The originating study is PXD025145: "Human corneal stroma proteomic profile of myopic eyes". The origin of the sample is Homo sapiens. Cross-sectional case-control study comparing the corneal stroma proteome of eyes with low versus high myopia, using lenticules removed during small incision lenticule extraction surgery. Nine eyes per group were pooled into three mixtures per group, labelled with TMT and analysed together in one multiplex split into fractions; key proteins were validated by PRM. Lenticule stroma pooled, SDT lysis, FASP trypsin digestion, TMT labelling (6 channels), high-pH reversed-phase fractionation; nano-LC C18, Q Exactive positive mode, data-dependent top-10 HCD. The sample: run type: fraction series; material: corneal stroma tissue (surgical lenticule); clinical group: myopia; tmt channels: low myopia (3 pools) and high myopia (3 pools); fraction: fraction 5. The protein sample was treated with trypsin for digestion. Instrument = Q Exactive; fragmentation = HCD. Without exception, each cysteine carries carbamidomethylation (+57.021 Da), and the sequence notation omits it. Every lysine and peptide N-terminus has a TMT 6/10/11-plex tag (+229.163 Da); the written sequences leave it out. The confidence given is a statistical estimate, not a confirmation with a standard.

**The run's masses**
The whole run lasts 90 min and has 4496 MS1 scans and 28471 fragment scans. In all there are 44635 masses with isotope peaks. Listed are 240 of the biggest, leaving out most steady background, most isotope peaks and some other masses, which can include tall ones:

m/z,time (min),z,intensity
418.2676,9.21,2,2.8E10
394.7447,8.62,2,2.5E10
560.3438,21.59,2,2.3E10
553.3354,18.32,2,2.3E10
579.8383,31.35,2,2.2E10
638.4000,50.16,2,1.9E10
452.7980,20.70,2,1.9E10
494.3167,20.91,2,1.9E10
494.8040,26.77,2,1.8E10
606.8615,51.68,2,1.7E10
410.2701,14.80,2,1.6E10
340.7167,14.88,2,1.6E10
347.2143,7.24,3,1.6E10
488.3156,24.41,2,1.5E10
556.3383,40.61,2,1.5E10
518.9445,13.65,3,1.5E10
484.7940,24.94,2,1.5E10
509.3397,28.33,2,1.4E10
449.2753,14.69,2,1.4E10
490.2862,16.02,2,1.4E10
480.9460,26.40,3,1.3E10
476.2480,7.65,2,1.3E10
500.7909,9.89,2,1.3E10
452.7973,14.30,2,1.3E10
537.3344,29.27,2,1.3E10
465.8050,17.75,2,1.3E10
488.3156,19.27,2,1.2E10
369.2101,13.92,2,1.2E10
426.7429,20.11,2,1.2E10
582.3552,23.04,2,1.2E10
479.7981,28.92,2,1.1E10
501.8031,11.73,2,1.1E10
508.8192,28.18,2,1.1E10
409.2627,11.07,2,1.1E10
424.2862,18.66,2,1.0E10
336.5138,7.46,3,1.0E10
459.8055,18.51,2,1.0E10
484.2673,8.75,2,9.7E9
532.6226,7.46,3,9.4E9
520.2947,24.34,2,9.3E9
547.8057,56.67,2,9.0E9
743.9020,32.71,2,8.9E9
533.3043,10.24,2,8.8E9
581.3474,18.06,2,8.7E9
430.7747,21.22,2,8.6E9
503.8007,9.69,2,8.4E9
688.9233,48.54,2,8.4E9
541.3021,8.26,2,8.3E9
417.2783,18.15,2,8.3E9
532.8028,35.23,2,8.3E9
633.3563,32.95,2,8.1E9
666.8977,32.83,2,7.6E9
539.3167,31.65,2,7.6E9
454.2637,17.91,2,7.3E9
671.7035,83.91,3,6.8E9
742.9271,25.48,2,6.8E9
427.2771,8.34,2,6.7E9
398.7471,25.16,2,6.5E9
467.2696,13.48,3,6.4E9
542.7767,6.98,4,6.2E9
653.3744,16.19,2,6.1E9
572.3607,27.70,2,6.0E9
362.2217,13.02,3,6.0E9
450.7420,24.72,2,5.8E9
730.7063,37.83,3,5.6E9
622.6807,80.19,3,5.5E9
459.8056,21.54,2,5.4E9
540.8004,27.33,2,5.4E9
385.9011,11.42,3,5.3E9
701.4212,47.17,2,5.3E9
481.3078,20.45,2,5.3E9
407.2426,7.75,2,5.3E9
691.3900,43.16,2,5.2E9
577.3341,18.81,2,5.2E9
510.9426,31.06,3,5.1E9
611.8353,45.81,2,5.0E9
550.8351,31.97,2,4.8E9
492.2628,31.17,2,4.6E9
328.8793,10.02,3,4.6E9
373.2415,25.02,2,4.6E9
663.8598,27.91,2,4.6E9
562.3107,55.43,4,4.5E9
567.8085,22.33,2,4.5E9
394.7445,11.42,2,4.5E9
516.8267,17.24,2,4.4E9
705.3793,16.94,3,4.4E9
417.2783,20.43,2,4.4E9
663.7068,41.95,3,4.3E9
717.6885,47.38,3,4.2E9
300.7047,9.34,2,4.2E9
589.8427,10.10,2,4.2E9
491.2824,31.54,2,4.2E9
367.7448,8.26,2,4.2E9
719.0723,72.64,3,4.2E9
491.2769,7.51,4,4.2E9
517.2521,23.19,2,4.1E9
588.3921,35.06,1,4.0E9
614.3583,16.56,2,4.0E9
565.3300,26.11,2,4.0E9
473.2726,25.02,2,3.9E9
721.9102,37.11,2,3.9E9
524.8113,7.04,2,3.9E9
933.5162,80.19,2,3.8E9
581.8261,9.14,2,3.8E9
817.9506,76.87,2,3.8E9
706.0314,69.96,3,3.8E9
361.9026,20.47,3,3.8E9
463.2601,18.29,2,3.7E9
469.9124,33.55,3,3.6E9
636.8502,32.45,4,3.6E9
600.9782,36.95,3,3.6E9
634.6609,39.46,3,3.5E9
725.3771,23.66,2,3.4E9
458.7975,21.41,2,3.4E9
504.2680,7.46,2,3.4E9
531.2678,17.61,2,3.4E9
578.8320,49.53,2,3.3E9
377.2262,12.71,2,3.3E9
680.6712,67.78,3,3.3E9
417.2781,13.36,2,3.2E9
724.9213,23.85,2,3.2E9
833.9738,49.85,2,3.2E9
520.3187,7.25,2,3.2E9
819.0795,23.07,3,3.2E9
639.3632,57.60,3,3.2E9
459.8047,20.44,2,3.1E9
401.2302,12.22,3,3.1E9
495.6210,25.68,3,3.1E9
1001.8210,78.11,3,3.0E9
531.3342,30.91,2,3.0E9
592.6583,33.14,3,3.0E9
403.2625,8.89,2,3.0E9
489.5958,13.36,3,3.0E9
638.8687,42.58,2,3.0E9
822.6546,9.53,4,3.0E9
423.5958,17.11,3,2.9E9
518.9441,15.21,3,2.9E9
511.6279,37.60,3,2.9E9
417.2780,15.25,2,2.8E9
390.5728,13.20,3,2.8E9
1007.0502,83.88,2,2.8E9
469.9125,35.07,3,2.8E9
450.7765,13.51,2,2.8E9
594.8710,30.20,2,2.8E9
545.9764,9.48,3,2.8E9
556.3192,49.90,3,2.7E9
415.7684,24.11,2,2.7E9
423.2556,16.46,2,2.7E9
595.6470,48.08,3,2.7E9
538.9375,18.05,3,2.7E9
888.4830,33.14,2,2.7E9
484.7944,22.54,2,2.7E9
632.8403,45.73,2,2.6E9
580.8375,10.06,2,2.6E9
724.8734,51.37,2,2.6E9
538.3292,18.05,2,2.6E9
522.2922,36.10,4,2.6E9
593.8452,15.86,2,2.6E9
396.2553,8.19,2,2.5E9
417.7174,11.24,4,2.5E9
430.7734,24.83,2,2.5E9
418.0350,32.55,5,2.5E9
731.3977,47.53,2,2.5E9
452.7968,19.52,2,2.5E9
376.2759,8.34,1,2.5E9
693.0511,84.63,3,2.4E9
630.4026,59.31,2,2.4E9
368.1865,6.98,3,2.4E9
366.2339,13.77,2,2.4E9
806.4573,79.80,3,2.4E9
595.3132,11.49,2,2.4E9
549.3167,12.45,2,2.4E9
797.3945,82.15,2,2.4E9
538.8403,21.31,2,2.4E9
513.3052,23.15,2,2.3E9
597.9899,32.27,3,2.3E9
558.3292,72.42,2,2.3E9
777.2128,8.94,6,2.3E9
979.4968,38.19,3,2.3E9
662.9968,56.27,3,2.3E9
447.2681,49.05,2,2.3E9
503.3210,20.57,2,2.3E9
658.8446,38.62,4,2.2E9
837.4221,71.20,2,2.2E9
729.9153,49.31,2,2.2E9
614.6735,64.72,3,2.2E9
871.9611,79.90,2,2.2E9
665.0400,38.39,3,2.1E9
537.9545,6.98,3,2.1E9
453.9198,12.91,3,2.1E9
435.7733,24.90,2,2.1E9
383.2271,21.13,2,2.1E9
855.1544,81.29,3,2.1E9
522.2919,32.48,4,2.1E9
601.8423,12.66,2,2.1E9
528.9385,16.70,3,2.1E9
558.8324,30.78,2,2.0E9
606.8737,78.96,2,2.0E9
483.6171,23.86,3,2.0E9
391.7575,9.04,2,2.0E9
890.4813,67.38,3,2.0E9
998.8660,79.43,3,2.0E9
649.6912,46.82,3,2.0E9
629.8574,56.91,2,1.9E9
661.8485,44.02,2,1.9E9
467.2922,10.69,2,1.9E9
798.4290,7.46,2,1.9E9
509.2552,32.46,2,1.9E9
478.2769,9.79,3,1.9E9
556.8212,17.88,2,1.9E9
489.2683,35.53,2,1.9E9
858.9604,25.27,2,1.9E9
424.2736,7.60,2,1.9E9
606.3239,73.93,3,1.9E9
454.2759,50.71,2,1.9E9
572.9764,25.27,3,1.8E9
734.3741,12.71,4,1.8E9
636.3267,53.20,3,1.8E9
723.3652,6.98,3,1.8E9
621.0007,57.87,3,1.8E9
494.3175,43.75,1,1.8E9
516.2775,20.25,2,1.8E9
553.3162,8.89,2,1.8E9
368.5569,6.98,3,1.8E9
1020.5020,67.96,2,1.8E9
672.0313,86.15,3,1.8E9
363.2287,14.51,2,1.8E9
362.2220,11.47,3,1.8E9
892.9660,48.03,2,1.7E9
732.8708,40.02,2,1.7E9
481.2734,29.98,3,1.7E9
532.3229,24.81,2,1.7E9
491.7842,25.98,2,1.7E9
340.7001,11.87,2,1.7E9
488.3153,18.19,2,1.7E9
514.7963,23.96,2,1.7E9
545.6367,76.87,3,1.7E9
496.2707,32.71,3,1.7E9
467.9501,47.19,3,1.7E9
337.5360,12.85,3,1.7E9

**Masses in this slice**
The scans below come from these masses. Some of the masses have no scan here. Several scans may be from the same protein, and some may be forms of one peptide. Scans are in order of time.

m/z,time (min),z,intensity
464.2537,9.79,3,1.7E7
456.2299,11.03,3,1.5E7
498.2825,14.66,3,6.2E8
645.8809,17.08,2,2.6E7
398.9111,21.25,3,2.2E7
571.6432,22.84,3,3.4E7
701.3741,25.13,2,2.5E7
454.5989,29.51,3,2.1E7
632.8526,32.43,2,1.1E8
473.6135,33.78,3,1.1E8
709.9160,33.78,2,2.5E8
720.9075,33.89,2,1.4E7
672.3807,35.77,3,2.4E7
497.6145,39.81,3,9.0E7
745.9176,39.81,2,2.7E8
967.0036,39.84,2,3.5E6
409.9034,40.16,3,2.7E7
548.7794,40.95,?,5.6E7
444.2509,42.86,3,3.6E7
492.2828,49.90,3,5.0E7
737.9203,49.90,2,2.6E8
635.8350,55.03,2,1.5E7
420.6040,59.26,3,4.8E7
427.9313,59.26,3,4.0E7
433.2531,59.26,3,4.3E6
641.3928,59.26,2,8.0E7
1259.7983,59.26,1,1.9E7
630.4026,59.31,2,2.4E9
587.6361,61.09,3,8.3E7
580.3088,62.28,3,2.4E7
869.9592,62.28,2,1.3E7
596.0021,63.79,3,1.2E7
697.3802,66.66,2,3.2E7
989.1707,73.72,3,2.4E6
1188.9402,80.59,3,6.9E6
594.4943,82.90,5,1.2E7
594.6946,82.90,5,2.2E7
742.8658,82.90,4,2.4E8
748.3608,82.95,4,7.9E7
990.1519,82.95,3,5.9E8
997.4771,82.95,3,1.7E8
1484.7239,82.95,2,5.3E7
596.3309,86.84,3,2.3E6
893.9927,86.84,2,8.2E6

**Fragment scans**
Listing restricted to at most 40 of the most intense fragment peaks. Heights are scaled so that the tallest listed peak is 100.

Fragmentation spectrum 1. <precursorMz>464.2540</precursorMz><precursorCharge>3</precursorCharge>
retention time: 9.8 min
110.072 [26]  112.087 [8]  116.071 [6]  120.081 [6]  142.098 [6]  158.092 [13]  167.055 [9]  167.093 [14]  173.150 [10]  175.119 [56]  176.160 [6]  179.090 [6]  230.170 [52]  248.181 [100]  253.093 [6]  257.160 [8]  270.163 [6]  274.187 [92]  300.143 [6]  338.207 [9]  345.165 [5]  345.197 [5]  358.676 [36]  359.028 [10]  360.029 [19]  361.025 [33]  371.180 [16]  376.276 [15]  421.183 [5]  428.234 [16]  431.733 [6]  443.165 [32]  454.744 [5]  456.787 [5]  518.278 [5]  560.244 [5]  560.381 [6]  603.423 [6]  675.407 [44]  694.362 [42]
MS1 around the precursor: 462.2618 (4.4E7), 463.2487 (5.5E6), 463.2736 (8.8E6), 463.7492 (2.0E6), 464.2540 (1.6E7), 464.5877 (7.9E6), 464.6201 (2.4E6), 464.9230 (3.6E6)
Potential peptides: unknown

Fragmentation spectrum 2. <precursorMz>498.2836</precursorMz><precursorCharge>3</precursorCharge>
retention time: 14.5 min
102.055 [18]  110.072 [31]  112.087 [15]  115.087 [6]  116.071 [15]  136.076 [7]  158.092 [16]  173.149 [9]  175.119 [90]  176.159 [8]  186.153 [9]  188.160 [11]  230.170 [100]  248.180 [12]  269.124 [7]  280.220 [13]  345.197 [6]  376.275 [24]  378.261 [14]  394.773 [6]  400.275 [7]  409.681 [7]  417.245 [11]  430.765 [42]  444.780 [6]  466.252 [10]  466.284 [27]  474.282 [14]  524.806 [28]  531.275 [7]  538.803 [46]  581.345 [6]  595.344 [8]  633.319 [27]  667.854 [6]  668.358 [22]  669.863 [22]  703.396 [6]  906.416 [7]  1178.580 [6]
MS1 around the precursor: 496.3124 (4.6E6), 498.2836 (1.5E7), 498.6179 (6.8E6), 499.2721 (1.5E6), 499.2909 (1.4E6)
Potential peptides:
1. KASDSELER	very strong
Ion assignments:
102.055	imm E
112.087	imm R-NH3
158.092	y1-NH3
175.119	y1
230.170	cleaved tag
409.681	y7-NH3^2
417.245	y3
430.765	b4^2
474.282	b5^2
538.803	b6^2
595.344	b7^2
633.319	y5
906.416	y8

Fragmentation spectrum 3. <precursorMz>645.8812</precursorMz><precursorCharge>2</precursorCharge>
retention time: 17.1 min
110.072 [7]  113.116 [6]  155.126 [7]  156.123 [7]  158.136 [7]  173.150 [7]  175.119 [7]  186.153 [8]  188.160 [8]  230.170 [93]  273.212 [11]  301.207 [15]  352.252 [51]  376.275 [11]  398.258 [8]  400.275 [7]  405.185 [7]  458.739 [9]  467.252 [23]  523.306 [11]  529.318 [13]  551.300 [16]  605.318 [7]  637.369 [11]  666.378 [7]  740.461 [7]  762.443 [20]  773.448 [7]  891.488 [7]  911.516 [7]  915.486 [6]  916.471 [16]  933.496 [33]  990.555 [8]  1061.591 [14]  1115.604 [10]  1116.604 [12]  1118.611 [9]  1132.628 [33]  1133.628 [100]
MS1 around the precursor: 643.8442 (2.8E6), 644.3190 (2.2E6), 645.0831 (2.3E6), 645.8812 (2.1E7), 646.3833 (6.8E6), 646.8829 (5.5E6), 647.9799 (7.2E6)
Potential peptides:
1. AVEHINK with a sodium ion in place of a proton (+21.982 Da); the site is not settled	weak
Ion assignments:
110.072	imm H
230.170	cleaved tag
273.212	a1
301.207	b1
376.275	y1
400.275	b2
523.306	a3
551.300	b3
637.369	precursor-NH3^2
740.461	y4
891.488	y5
915.486	b6
990.555	y6

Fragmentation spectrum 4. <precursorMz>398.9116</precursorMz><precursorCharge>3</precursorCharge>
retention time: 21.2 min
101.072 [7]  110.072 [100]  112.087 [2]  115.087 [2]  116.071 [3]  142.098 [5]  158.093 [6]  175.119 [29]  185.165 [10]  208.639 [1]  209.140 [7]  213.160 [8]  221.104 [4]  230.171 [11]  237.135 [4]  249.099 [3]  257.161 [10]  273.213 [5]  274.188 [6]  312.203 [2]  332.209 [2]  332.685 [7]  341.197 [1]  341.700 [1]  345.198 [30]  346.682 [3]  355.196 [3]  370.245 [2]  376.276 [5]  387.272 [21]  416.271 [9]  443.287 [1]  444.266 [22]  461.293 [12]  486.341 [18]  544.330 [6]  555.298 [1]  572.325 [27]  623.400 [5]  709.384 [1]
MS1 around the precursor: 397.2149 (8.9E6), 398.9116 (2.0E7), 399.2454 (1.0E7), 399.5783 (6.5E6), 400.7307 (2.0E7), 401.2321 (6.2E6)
Potential peptides:
1. DVQHVIVR	very strong
Ion assignments:
101.072	imm Q
110.072	imm H
112.087	imm R-NH3
158.093	y1-NH3
175.119	y1
185.165	int. VI-CO
209.140	int. HV-CO
213.160	int. VI
230.171	cleaved tag
237.135	int. HV
257.161	y2-NH3
274.188	y2
312.203	y5^2
345.198	b1
346.682	b4-NH3^2
355.196	b4^2
370.245	y3-NH3
387.272	y3
416.271	a2
444.266	b2
486.341	y4
544.330	a3
555.298	b3-NH3
572.325	b3
623.400	y5
709.384	b4

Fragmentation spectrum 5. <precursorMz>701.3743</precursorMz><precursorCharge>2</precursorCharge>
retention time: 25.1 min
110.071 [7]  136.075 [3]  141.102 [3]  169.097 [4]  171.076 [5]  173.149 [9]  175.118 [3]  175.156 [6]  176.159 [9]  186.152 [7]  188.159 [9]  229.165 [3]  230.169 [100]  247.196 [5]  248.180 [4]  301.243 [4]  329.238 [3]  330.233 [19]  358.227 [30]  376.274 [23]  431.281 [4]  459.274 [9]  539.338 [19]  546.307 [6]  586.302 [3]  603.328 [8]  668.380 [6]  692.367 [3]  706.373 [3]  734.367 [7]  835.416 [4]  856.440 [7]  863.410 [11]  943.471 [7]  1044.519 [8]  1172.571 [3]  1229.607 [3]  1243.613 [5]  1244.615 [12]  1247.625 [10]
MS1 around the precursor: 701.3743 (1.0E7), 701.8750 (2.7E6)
Potential peptides:
1. QTSGMEYK	very strong
Ion assignments:
136.075	imm Y
230.169	cleaved tag
330.233	a1
358.227	b1
376.274	y1
431.281	a2
459.274	b2
539.338	y2
546.307	b3
586.302	b4-NH3
603.328	b4
668.380	y3
692.367	precursor-H2O^2
706.373	a5
734.367	b5
835.416	a6
856.440	y5
863.410	b6
943.471	y6
1044.519	y7

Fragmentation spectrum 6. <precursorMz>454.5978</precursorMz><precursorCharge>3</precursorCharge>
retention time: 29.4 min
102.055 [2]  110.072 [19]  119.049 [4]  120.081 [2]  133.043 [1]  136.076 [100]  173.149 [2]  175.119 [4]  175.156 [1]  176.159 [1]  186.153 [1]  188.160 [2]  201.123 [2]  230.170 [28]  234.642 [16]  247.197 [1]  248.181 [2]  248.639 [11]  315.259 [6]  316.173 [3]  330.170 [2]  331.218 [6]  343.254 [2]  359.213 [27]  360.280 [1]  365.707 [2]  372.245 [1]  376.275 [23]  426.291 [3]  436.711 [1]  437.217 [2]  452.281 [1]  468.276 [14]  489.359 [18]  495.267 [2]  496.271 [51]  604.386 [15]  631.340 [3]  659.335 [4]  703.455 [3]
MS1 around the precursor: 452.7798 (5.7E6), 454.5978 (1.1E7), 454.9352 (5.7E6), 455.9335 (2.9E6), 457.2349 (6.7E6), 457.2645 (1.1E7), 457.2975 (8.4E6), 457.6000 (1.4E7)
Potential peptides:
1. EHYVDLK	very strong
Ion assignments:
102.055	imm E
110.072	imm H
136.076	imm Y
230.170	cleaved tag
248.639	b2^2
330.170	b3^2
331.218	a1
359.213	b1
376.275	y1
437.217	b5^2
468.276	a2
489.359	y2
496.271	b2
604.386	y3
631.340	a3
659.335	b3
703.455	y4

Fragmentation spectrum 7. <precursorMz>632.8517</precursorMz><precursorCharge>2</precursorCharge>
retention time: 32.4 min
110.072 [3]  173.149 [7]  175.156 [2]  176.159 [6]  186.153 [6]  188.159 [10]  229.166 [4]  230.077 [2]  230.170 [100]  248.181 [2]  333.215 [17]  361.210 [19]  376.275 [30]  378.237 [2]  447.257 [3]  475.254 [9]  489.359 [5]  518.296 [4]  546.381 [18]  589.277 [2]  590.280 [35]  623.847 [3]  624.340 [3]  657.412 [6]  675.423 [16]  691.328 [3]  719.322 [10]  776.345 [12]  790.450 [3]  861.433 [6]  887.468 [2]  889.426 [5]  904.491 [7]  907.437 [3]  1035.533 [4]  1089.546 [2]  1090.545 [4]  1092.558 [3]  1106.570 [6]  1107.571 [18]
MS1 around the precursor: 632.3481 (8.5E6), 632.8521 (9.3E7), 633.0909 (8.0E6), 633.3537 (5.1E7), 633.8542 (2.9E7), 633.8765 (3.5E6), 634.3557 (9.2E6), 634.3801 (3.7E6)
Potential peptides:
1. MNDEGLK	very strong
Ion assignments:
230.077	int. ND
230.170	cleaved tag
333.215	a1
361.210	b1
376.275	y1
447.257	a2
475.254	b2
489.359	y2
546.381	y3
590.280	b3
623.847	precursor-H2O^2
624.340	precursor-NH3^2
657.412	y4-H2O
675.423	y4
691.328	a4
719.322	b4
776.345	b5
790.450	y5
861.433	a6
887.468	y6-NH3
889.426	b6
904.491	y6

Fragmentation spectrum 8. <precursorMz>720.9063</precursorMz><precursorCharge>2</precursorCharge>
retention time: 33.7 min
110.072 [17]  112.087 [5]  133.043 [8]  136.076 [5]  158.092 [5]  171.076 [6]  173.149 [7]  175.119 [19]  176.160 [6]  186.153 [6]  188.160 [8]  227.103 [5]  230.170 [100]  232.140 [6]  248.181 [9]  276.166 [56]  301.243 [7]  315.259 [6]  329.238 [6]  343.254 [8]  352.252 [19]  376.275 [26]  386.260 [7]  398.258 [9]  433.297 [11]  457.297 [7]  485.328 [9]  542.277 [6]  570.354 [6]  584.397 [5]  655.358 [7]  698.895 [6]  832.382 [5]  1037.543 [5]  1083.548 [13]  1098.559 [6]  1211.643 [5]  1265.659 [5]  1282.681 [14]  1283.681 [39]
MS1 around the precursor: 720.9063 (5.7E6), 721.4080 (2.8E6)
Potential peptides:
1. LNVTEQEK plus a sodium ion in place of a proton (+21.982 Da), site not determined	very weak
Ion assignments:
230.170	cleaved tag
315.259	a1
343.254	b1
376.275	y1
457.297	b2
1098.559	y7

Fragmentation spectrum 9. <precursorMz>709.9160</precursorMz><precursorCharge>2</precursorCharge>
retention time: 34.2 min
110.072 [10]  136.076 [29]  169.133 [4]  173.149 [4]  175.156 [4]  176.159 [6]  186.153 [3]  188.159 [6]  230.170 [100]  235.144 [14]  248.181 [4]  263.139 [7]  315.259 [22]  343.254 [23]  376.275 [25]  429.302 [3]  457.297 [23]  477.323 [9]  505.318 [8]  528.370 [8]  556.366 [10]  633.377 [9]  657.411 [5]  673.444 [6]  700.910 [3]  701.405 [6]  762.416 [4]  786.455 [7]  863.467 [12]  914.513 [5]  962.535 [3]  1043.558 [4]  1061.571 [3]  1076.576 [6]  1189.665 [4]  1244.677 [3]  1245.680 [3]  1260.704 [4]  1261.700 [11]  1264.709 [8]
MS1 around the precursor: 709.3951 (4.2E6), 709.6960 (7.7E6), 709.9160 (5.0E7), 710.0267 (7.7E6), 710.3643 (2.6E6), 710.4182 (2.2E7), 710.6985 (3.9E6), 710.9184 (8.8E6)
Potential peptides:
1. LNVTEQEK	very strong
Ion assignments:
230.170	cleaved tag
315.259	a1
343.254	b1
376.275	y1
429.302	a2
457.297	b2
505.318	y2
528.370	a3
556.366	b3
633.377	y3
657.411	b4
700.910	precursor-H2O^2
701.405	precursor-NH3^2
762.416	y4
786.455	b5
863.467	y5
914.513	b6
962.535	y6
1043.558	b7
1076.576	y7

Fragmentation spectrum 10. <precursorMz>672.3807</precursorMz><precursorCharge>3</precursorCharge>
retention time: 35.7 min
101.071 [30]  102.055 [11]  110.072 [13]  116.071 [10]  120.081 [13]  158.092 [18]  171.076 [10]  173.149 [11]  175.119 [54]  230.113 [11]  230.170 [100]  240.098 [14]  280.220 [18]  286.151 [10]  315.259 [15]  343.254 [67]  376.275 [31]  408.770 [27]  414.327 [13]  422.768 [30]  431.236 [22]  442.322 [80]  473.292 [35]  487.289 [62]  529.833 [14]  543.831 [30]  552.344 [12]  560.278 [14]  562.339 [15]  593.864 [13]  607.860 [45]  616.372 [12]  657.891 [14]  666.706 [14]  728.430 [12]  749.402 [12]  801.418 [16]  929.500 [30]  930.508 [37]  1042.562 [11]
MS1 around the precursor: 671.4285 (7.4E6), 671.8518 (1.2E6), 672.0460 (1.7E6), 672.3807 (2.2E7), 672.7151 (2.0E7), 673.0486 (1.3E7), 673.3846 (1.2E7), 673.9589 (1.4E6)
Potential peptides:
1. KQEELQQLEQQR	very strong
Ion assignments:
101.071	imm Q
102.055	imm E
158.092	y1-NH3
175.119	y1
230.170	cleaved tag
286.151	y2-NH3
422.768	b3^2
431.236	y3
487.289	b4^2
543.831	b5^2
560.278	y4
607.860	b6^2
666.706	precursor-NH3^3
728.430	b8^2
801.418	y6
1042.562	y8

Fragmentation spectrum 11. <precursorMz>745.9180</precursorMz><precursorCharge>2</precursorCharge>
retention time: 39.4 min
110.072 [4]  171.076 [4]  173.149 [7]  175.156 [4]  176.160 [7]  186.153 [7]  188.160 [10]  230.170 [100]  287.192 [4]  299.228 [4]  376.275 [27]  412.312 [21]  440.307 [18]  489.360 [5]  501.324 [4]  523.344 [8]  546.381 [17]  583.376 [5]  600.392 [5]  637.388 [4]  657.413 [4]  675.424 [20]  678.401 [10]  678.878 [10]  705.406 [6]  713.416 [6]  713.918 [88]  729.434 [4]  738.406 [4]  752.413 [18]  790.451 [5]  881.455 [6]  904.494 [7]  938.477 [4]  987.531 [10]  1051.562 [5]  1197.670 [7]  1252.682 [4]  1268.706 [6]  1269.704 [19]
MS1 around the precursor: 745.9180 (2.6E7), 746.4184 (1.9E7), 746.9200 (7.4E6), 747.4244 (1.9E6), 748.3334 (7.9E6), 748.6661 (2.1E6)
Relative to scan 7, this peptide measures about 226.13 Da heavier. Recurring here: that scan's y1, y2, y3, y4, y5 and y6.
Potential peptides:
1. PLM[Oxidation]NDEGLK	very strong
Ion assignments:
230.170	cleaved tag
299.228	a1
376.275	y1
412.312	a2
440.307	b2
489.360	y2
523.344	b3-CH4SO
546.381	y3
637.388	b4-CH4SO
657.413	y4-H2O
675.424	y4
713.918	precursor-CH4SO^2
752.413	b5-CH4SO
790.451	y5
881.455	b6-CH4SO
904.494	y6
938.477	b7-CH4SO
987.531	y7-CH4SO
1051.562	b8-CH4SO

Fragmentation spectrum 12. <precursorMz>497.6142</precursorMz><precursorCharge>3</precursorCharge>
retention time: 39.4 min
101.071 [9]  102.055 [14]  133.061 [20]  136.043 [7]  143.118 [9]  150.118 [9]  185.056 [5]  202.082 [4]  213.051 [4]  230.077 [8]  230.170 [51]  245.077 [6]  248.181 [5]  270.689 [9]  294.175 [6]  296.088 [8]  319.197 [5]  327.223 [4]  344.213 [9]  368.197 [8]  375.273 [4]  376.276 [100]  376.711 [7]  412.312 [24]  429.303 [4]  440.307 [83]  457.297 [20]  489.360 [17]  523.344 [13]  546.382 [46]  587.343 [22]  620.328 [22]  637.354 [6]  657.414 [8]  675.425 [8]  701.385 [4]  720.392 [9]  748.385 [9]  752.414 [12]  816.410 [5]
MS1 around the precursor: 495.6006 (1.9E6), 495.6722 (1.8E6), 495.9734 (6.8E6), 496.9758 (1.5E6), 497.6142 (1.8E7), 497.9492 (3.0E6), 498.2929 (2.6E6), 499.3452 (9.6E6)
Same neutral mass as scan 11, in a different charge state and at about the same time. Shared peaks include scan 11's b2, y1, y2, y3 and y4.
Potential peptides:
1. PLM[Oxidation]NDEGLK	very strong
Ion assignments:
102.055	imm E
202.082	int. ND-CO
230.077	int. ND
230.170	cleaved tag
245.077	int. DE
327.223	b1
376.276	y1
412.312	a2
440.307	b2
489.360	y2
523.344	b3-CH4SO
546.382	y3
587.343	b3
657.414	y4-H2O
675.425	y4
701.385	b4
752.414	b5-CH4SO
816.410	b5

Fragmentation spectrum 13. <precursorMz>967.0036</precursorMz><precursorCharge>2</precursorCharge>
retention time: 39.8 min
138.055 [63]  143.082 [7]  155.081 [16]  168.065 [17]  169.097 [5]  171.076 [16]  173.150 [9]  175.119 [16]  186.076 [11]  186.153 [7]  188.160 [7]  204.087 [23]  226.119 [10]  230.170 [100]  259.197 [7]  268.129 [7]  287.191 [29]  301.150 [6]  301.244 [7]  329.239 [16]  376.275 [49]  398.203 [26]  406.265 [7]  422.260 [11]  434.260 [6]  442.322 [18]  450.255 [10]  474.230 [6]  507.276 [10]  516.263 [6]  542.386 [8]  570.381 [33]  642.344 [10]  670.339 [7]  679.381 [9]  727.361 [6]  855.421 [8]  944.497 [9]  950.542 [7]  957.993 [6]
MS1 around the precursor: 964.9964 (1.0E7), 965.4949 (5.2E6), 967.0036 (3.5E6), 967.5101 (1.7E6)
Potential peptides:
1. GYGYGQGAGTLSTDK	very strong
Ion assignments:
230.170	cleaved tag
259.197	a1
287.191	b1
376.275	y1
422.260	a2
450.255	b2
507.276	b3
642.344	a4
670.339	b4
679.381	y4
727.361	b5
855.421	b6
950.542	y7
957.993	precursor-H2O^2

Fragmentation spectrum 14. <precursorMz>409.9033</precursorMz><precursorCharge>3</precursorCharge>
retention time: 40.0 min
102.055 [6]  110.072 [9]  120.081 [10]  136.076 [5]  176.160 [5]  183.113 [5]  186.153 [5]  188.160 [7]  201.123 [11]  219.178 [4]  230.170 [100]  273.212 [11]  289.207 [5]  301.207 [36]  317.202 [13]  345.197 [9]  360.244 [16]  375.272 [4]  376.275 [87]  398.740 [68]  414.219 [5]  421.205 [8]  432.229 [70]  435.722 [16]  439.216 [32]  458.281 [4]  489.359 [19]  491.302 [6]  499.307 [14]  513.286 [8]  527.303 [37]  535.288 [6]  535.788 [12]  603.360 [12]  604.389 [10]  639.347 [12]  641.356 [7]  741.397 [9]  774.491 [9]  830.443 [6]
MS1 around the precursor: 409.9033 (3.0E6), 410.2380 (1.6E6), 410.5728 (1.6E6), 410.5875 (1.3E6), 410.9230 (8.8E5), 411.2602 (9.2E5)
Potential peptides: unassigned

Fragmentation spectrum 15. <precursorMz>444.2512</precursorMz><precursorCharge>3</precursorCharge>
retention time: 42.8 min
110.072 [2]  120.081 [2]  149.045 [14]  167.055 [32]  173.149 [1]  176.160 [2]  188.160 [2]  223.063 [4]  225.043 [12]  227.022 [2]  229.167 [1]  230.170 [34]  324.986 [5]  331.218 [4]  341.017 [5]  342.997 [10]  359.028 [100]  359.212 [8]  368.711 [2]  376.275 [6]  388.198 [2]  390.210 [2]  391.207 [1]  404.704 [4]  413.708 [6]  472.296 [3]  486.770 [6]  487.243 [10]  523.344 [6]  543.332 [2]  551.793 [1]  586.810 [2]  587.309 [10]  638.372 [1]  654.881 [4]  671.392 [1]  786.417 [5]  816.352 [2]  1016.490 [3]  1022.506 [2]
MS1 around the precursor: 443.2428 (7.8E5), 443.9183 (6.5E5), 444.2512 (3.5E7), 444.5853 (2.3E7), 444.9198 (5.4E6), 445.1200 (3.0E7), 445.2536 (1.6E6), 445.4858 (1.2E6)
Potential peptides:
1. EIAQDFK with a sodium ion in place of a proton (+21.982 Da); the site is not settled	weak
Ion assignments:
120.081	imm F
230.170	cleaved tag
331.218	a1
359.212	b1
376.275	y1
472.296	b2
486.770	y6^2
523.344	y2
543.332	b3
671.392	b4

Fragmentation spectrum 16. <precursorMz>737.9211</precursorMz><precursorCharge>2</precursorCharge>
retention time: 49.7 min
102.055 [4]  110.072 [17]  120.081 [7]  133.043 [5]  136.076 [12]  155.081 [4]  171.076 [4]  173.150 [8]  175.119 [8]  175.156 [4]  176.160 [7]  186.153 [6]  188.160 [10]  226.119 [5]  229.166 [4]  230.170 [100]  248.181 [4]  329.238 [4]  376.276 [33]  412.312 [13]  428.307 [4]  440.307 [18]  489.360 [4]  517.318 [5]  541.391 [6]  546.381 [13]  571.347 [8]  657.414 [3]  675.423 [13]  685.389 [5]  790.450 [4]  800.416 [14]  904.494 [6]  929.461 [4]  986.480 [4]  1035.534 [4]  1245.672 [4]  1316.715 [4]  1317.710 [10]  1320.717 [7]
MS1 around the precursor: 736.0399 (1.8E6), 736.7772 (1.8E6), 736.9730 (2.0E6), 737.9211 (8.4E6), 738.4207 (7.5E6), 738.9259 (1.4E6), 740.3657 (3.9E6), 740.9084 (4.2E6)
Against scan 12, this peptide measures about 15.99 Da lighter. Shared peaks include scan 12's b2, y1, y2, y3 and y4. Moved by the same mass: that scan's b3 to 571.347, b4 to 685.389, b5 to 800.416.
Potential peptides:
1. PLMNDEGLK	very strong
Ion assignments:
102.055	imm E
230.170	cleaved tag
376.276	y1
412.312	a2
440.307	b2
489.360	y2
546.381	y3
571.347	b3
657.414	y4-H2O
675.423	y4
685.389	b4
790.450	y5
800.416	b5
904.494	y6
929.461	b6
986.480	b7
1035.534	y7

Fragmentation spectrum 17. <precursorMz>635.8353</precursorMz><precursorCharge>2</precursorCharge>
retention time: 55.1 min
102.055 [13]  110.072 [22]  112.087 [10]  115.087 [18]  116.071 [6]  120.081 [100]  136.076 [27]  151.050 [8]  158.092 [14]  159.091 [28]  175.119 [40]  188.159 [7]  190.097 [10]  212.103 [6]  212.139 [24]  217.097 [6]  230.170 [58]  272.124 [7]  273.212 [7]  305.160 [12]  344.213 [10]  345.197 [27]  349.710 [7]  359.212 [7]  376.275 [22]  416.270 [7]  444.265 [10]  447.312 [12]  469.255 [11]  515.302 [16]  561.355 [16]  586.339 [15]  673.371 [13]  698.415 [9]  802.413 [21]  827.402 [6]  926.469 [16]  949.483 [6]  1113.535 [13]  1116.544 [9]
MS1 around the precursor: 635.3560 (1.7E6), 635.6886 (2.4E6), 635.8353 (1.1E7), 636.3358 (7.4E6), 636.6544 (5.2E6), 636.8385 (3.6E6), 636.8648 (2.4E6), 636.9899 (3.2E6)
Potential peptides:
1. DVAASEFFR	very strong
Ion assignments:
102.055	imm E
112.087	imm R-NH3
120.081	imm F
158.092	y1-NH3
175.119	y1
230.170	cleaved tag
305.160	y2-NH3
345.197	b1
416.270	a2
444.265	b2
469.255	y3
515.302	b3
586.339	b4
673.371	b5
802.413	b6
827.402	y7
926.469	y8
949.483	b7

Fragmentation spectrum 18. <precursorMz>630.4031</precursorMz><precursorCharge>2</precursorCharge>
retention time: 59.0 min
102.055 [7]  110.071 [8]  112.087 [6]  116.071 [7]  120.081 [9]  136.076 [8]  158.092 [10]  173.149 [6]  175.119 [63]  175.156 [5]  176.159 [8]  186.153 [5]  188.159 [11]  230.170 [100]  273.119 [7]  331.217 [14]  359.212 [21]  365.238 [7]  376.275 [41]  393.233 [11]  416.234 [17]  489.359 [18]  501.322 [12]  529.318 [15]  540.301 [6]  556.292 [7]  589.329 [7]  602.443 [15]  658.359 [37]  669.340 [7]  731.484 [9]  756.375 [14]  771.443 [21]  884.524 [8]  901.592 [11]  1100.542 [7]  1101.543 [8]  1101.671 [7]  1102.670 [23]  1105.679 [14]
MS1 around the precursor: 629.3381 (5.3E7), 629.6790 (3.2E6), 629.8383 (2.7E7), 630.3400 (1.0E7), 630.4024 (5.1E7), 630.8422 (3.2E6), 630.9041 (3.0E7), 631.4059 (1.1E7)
Potential peptides:
1. EGLELLK	very strong
Ion assignments:
102.055	imm E
230.170	cleaved tag
331.217	a1
359.212	b1
376.275	y1
416.234	b2
489.359	y2
501.322	a3
529.318	b3
602.443	y3
658.359	b4
731.484	y4
771.443	b5
884.524	b6
901.592	y6

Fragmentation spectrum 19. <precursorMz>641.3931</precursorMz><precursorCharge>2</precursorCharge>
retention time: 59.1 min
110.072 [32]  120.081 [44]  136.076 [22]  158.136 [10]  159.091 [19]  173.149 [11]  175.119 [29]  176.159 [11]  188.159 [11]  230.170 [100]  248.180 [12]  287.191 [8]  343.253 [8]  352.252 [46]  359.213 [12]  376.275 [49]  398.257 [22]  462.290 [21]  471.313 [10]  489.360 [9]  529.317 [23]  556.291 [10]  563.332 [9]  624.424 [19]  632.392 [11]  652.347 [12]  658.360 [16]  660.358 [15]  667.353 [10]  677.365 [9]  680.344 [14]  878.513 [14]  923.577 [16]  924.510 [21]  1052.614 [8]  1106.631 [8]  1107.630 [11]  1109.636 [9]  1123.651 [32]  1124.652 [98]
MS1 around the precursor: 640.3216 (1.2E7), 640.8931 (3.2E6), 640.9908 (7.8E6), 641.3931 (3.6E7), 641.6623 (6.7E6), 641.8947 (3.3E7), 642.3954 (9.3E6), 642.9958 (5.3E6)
Against scan 18, this peptide measures about 21.98 Da heavier. Recurring here: that scan's b1, b3, y1 and y2. Shifted by that mass: scan 18's b4 to 680.344, y6 to 923.577.
Potential peptides:
1. EGLELLK, carrying a sodium ion in place of a proton (+21.982 Da) at an undetermined site	strong
Ion assignments:
230.170	cleaved tag
359.213	b1
376.275	y1
462.290	y6^2
489.360	y2
529.317	b3
632.392	precursor-H2O^2
652.347	a4
680.344	b4
923.577	y6

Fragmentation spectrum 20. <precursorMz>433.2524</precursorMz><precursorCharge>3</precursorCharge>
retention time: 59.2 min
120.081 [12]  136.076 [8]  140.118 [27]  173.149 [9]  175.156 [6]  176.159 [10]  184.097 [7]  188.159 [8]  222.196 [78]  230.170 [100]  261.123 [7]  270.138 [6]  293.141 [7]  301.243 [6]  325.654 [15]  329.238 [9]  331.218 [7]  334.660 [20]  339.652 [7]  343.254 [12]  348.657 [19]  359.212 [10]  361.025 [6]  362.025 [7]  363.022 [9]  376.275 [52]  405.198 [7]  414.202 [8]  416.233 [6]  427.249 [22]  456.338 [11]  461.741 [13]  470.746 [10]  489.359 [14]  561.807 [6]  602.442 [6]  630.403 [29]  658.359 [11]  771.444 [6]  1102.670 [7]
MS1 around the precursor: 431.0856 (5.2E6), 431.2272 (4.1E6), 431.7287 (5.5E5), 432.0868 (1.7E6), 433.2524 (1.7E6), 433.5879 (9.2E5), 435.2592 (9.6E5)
Against scan 18, this peptide measures about 37.94 Da heavier. The peaks in common include scan 18's b1, b2, y1, y2 and y3.
Potential peptides:
1. EGLELLK with a calcium ion in place of two protons (+37.947 Da) (unlocalised)	strong
Ion assignments:
230.170	cleaved tag
331.218	a1
359.212	b1
376.275	y1
416.233	b2
427.249	precursor-H2O^3
489.359	y2
602.442	y3

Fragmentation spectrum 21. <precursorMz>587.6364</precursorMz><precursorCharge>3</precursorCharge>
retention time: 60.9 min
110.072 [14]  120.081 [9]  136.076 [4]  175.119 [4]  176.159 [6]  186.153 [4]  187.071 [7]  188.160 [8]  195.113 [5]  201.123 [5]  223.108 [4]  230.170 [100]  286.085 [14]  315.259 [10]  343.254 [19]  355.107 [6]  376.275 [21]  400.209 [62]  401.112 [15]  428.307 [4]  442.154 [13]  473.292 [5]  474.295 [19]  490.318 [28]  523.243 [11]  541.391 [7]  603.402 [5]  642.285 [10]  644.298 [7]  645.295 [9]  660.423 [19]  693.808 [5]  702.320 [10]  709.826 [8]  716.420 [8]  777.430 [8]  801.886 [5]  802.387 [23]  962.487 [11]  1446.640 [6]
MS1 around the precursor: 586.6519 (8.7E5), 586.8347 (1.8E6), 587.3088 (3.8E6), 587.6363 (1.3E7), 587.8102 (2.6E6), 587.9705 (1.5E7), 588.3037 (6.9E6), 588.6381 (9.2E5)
Potential peptides:
1. LMIEMDGTENK and a sodium ion in place of a proton (+21.982 Da), position not fixed by the fragments	strong
Ion assignments:
230.170	cleaved tag
315.259	a1
343.254	b1
376.275	y1
400.209	y5^2
473.292	y2-NH3
474.295	b2
490.318	y2
523.243	y7^2
709.826	y10^2
716.420	b4
962.487	b6

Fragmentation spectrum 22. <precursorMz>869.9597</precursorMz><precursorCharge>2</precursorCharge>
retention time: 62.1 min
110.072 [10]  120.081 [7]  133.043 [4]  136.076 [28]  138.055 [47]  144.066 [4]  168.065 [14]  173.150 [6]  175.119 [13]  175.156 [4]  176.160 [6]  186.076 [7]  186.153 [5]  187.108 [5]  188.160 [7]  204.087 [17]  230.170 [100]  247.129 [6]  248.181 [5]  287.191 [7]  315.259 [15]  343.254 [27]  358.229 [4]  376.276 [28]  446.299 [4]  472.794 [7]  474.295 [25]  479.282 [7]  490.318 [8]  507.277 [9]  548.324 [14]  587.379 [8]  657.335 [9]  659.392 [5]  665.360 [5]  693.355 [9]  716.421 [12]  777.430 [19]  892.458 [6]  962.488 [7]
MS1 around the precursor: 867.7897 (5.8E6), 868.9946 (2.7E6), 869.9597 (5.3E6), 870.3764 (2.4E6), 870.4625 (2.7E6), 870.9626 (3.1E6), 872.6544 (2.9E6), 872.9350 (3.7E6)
Compared with scan 21, this peptide measures about 21.98 Da lighter. Recurring here: scan 21's b1, b2, b4, b6, y1 and y2.
Potential peptides:
1. LMIEMDGTENK	very strong
Ion assignments:
230.170	cleaved tag
315.259	a1
343.254	b1
376.276	y1
446.299	a2
474.295	b2
490.318	y2
587.379	b3
716.421	b4
777.430	y5
892.458	y6
962.488	b6

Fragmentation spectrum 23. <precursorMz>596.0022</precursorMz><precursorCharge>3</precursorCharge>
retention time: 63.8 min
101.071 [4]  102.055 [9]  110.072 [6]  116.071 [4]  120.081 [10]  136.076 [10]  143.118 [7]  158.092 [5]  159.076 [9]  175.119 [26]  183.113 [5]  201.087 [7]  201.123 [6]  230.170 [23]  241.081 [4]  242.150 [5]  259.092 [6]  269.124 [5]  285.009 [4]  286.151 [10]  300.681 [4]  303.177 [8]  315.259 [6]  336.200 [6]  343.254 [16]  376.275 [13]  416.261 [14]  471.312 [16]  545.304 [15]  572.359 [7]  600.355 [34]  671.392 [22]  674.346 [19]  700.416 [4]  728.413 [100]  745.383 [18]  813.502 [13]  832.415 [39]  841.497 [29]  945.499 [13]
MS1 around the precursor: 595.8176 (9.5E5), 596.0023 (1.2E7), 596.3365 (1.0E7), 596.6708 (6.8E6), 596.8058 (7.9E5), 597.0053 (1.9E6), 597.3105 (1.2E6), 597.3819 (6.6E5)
Potential peptides:
1. LQEAGILSAEELQR	very strong
Ion assignments:
101.071	imm Q
102.055	imm E
158.092	y1-NH3
159.076	int. SA
175.119	y1
183.113	int. LS-H2O
201.087	int. EA
201.123	int. LS
230.170	cleaved tag
241.081	int. EE-H2O
242.150	int. LQ
259.092	int. EE
286.151	y2-NH3
303.177	y2
315.259	a1
343.254	b1
416.261	y3
471.312	b2
545.304	y4
572.359	a3
600.355	b3
671.392	b4
674.346	y5
700.416	a5
728.413	b5
745.383	y6
813.502	a6
832.415	y7
841.497	b6
945.499	y8

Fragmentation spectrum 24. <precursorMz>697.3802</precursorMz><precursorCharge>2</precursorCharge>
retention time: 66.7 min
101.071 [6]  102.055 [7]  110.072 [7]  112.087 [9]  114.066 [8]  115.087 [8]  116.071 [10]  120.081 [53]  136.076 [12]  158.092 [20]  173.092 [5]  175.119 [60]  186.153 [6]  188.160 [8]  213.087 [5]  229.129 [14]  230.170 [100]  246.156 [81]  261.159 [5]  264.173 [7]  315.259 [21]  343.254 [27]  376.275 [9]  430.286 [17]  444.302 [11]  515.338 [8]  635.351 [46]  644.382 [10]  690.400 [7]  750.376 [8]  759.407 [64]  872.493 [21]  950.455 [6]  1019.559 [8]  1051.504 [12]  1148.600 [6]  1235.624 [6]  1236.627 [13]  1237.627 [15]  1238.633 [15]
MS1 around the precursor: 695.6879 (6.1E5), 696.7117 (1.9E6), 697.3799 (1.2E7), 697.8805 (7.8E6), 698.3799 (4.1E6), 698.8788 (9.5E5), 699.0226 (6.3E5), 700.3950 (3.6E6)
Potential peptides:
1. LTAEDLFEAR	very strong
Ion assignments:
102.055	imm E
112.087	imm R-NH3
120.081	imm F
158.092	y1-NH3
173.092	int. TA
175.119	y1
229.129	y2-NH3
230.170	cleaved tag
246.156	y2
261.159	int. LF
315.259	a1
343.254	b1
444.302	b2
515.338	b3
635.351	y5
644.382	b4
750.376	y6
759.407	b5
872.493	b6
950.455	y8
1019.559	b7
1051.504	y9
1148.600	b8

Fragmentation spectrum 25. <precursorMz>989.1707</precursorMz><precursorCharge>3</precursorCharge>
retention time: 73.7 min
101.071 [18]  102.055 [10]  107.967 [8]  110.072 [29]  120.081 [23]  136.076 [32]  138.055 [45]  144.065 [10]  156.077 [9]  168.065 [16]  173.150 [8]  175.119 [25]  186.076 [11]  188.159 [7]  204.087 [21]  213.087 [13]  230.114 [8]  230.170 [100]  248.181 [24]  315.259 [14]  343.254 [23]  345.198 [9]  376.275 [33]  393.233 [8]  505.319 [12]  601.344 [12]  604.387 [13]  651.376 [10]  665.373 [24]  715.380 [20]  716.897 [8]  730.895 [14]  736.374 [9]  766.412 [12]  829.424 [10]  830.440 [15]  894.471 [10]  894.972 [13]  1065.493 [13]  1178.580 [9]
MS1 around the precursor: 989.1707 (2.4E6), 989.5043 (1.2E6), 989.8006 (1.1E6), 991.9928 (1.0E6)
Potential peptides:
1. LQEDKEQMAQQLAEETQGFQR	very strong
Ion assignments:
101.071	imm Q
102.055	imm E
120.081	imm F
175.119	y1
230.170	cleaved tag
315.259	a1
343.254	b1
601.344	b6^2
665.373	b7^2
715.380	b4
730.895	b8^2
736.374	y6
766.412	b9^2
830.440	b10^2
894.471	b11^2
894.972	b11^2 M+1
1065.493	y9
1178.580	y10

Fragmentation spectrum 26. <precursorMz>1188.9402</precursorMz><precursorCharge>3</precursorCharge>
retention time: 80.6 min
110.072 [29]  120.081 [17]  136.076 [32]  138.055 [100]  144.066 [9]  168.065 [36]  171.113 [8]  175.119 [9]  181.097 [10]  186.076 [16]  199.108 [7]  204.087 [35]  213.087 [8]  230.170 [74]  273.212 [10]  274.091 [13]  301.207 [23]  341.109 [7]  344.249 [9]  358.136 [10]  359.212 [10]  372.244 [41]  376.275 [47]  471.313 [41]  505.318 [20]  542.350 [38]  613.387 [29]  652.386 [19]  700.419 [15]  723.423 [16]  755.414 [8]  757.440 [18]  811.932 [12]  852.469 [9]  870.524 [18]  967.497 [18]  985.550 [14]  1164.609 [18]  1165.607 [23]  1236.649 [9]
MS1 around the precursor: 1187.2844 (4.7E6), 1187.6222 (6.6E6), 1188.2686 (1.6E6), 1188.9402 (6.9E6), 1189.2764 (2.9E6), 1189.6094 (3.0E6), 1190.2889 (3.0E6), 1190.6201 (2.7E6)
Potential peptides: unknown

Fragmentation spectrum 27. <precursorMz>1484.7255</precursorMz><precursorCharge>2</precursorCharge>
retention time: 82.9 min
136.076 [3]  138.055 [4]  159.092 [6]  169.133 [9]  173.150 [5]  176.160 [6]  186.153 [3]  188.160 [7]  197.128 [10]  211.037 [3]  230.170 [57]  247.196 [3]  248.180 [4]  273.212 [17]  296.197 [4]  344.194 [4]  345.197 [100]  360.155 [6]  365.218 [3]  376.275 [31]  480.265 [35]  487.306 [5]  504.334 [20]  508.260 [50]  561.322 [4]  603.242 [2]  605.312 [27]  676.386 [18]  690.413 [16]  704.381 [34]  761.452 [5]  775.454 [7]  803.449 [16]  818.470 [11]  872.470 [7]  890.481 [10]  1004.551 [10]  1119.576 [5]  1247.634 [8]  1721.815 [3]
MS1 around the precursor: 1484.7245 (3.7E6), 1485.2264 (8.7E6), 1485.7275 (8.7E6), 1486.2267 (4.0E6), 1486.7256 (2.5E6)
Potential peptides:
1. DYPVVSIEDPFDQDDWGAWQK	very strong
Ion assignments:
136.076	imm Y
159.092	imm W
169.133	int. PV-CO
197.128	int. PV
230.170	cleaved tag
296.197	int. PVV
345.197	b1
360.155	int. DPF
376.275	y1
480.265	a2
487.306	y2-NH3
504.334	y2
508.260	b2
603.242	int. PFDQD
605.312	b3
676.386	a4
690.413	y3
704.381	b4
761.452	y4
775.454	a5
803.449	b5
818.470	y5
872.470	b6-H2O
890.481	b6
1004.551	y6
1119.576	y7
1247.634	b9
1721.815	y12

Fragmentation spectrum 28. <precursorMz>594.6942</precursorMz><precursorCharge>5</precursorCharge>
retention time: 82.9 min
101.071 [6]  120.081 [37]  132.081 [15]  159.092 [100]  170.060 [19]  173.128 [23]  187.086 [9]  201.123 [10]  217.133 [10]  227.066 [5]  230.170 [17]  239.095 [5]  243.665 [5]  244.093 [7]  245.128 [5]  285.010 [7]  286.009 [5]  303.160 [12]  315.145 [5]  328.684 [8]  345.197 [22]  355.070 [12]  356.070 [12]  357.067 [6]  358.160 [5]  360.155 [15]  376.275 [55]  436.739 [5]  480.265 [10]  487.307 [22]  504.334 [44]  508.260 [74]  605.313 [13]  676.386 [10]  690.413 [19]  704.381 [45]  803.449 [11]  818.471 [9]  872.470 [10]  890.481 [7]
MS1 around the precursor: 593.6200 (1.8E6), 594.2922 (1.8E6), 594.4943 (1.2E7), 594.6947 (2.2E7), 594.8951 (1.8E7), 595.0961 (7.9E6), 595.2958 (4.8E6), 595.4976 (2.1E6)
Potential peptides:
1. DYPVVSIEDPFDQDDWGAWQK via the M+1 peak	very strong
Ion assignments:
101.071	imm Q
120.081	imm F
159.092	imm W
173.128	int. SI-CO
201.123	int. SI
217.133	int. PF-CO
230.170	cleaved tag
244.093	int. DQ
245.128	int. PF
315.145	int. WQ
345.197	b1
358.160	int. IED
360.155	int. DPF
376.275	y1
480.265	a2
487.307	y2-NH3
504.334	y2
508.260	b2
605.313	b3
676.386	a4
690.413	y3
704.381	b4
803.449	b5
818.471	y5
872.470	b6-H2O
890.481	b6

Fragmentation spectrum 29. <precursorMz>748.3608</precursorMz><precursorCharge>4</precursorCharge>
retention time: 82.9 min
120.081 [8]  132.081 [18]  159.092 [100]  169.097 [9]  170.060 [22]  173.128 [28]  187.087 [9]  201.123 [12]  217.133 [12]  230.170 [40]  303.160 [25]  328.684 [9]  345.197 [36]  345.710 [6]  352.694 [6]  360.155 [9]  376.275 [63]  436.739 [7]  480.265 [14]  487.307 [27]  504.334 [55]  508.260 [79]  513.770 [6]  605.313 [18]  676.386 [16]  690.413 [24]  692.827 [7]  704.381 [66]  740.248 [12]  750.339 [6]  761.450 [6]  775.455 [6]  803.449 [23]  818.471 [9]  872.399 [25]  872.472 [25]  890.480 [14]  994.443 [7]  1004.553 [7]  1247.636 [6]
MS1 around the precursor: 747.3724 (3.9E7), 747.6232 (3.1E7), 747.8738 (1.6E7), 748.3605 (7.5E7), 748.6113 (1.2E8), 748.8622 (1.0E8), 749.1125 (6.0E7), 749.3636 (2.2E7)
Compared with scan 27, this peptide measures about 21.98 Da heavier. The peaks in common include that scan's b6, b9, y1, y2, y3, y4, y5 and y6.
Potential peptides:
1. DYPVVSIEDPFDQDDWGAWQK with a sodium ion in place of a proton (+21.982 Da); the site is not settled	strong
Ion assignments:
120.081	imm F
159.092	imm W
173.128	int. SI-CO
201.123	int. SI
230.170	cleaved tag
345.197	b1
345.710	y3^2
360.155	int. DPF
376.275	y1
480.265	a2
487.307	y2-NH3
504.334	y2
508.260	b2
605.313	b3
676.386	a4
690.413	y3
704.381	b4
740.248	int. PFD[Cation:Na]QDD
750.339	y10^2
761.450	y4
775.455	a5
803.449	b5
818.471	y5
872.399	y12^2
872.472	b6-H2O
890.480	b6
994.443	y14^2
1004.553	y6
1247.636	b9

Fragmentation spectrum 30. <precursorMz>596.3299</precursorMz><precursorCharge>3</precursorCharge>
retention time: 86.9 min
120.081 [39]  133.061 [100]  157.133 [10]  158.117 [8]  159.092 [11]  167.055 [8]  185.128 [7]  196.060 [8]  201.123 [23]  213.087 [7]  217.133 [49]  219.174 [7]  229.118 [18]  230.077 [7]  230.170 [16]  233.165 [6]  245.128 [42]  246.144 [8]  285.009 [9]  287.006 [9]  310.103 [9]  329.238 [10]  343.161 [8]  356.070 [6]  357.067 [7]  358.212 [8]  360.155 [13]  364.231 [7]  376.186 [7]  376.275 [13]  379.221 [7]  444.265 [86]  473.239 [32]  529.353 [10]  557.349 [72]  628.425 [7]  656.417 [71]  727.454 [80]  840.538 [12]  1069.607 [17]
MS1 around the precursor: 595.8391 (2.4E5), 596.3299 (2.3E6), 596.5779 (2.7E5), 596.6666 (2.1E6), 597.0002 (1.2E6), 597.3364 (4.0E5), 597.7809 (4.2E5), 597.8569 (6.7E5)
Potential peptides:
1. VDIVAINDPFIDLN	very strong
Ion assignments:
120.081	imm F
133.061	y1
157.133	int. AI-CO
185.128	int. AI
213.087	int. DP
217.133	int. PF-CO
229.118	y2-NH3
230.077	int. ND
230.170	cleaved tag
245.128	int. PF
246.144	y2
329.238	b1
343.161	y3-H2O
358.212	int. PFI
360.155	int. DPF
376.186	int. FID
444.265	b2
473.239	int. DPFI
529.353	a3
557.349	b3
628.425	a4
656.417	b4
727.454	b5
840.538	b6
1069.607	b8

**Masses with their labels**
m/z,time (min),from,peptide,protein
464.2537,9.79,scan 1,unknown,-
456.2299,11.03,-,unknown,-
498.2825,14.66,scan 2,KASDSELER,PLEC
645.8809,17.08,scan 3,"AVEHINK, carrying a sodium ion in place of a proton (+21.982 Da) at an undetermined site (uncertain)","ENO1, if the peptide is right"
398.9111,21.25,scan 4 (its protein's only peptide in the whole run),DVQHVIVR,PCSK5 (rests on one peptide)
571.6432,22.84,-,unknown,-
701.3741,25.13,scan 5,QTSGMEYK,CANX
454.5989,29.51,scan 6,EHYVDLK,a variant or close relative of NME2P1
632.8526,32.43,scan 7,MNDEGLK,ALDH3A1
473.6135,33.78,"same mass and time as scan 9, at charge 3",LNVTEQEK,ENO1
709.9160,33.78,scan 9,LNVTEQEK,ENO1
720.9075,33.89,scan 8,LNVTEQEK with a sodium ion in place of a proton (+21.982 Da) (unlocalised) (only a guess),"ENO1, if the peptide is right"
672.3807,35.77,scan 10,KQEELQQLEQQR,PLEC
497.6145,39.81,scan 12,PLM[Oxidation]NDEGLK,ALDH3A1
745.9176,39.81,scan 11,PLM[Oxidation]NDEGLK,ALDH3A1
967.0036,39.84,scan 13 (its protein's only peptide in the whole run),GYGYGQGAGTLSTDK,CSRP1 (rests on one peptide)
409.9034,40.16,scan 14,unknown,-
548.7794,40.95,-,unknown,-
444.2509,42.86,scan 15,EIAQDFK with a sodium ion in place of a proton (+21.982 Da) (unlocalised) (only a guess),"H3-3A (or a close relative), if the peptide is right"
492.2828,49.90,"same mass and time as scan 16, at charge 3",PLMNDEGLK,ALDH3A1
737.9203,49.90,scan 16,PLMNDEGLK,ALDH3A1
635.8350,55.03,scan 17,DVAASEFFR,ENO1
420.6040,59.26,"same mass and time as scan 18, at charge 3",EGLELLK,ENO1 (or a close relative)
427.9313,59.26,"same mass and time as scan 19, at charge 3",EGLELLK + a sodium ion in place of a proton (+21.982 Da) (site open),ENO1 (or a close relative)
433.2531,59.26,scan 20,"EGLELLK, carrying a calcium ion in place of two protons (+37.947 Da) at an undetermined site",ENO1 (or a close relative)
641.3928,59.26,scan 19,EGLELLK with a sodium ion in place of a proton (+21.982 Da) (unlocalised),ENO1 (or a close relative)
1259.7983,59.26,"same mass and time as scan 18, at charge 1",EGLELLK,ENO1 (or a close relative)
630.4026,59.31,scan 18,EGLELLK,ENO1 (or a close relative)
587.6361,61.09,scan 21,LMIEMDGTENK with a sodium ion in place of a proton (+21.982 Da); the site is not settled,ENO1
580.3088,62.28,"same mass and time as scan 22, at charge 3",LMIEMDGTENK,ENO1
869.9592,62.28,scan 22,LMIEMDGTENK,ENO1
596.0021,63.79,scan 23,LQEAGILSAEELQR,PLEC
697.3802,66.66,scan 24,LTAEDLFEAR,PLEC
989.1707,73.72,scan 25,LQEDKEQMAQQLAEETQGFQR,PLEC
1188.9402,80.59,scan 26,unknown,-
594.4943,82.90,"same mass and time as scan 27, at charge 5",DYPVVSIEDPFDQDDWGAWQK,ENO1
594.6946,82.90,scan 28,DYPVVSIEDPFDQDDWGAWQK via the M+1 peak,ENO1
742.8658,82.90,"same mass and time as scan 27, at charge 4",DYPVVSIEDPFDQDDWGAWQK,ENO1
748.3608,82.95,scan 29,"DYPVVSIEDPFDQDDWGAWQK, carrying a sodium ion in place of a proton (+21.982 Da) at an undetermined site",ENO1
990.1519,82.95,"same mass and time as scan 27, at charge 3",DYPVVSIEDPFDQDDWGAWQK,ENO1
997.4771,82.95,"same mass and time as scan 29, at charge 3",DYPVVSIEDPFDQDDWGAWQK with a sodium ion in place of a proton (+21.982 Da); the site is not settled,ENO1
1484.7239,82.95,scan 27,DYPVVSIEDPFDQDDWGAWQK,ENO1
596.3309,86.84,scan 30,VDIVAINDPFIDLN,GAPDH
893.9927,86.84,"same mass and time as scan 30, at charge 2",VDIVAINDPFIDLN,GAPDH

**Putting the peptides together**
- Scans 2, 10, 23, 24 and 25: 5 peptides of Plectin (PLEC, Q15149). These scans cover residues 2037-2045, 2483-2503, 2706-2717, 2795-2808 and 3784-3793 of its 4684 residues.
- Scans 7, 11, 12 and 16: 2 peptides of Aldehyde dehydrogenase, dimeric NADP-preferring (ALDH3A1, P30838). These scans cover residues 432-440 of its 453 residues.
- Scans 9, 17, 18, 19, 20, 21, 22, 27, 28 and 29: 5 peptides of Alpha-enolase (ENO1, P06733). These scans cover residues 82-89, 93-103, 222-228, 245-253 and 286-306 of its 434 residues. 1 of the peptides could also come from a close relative. Scans 3 and 8 may belong here too.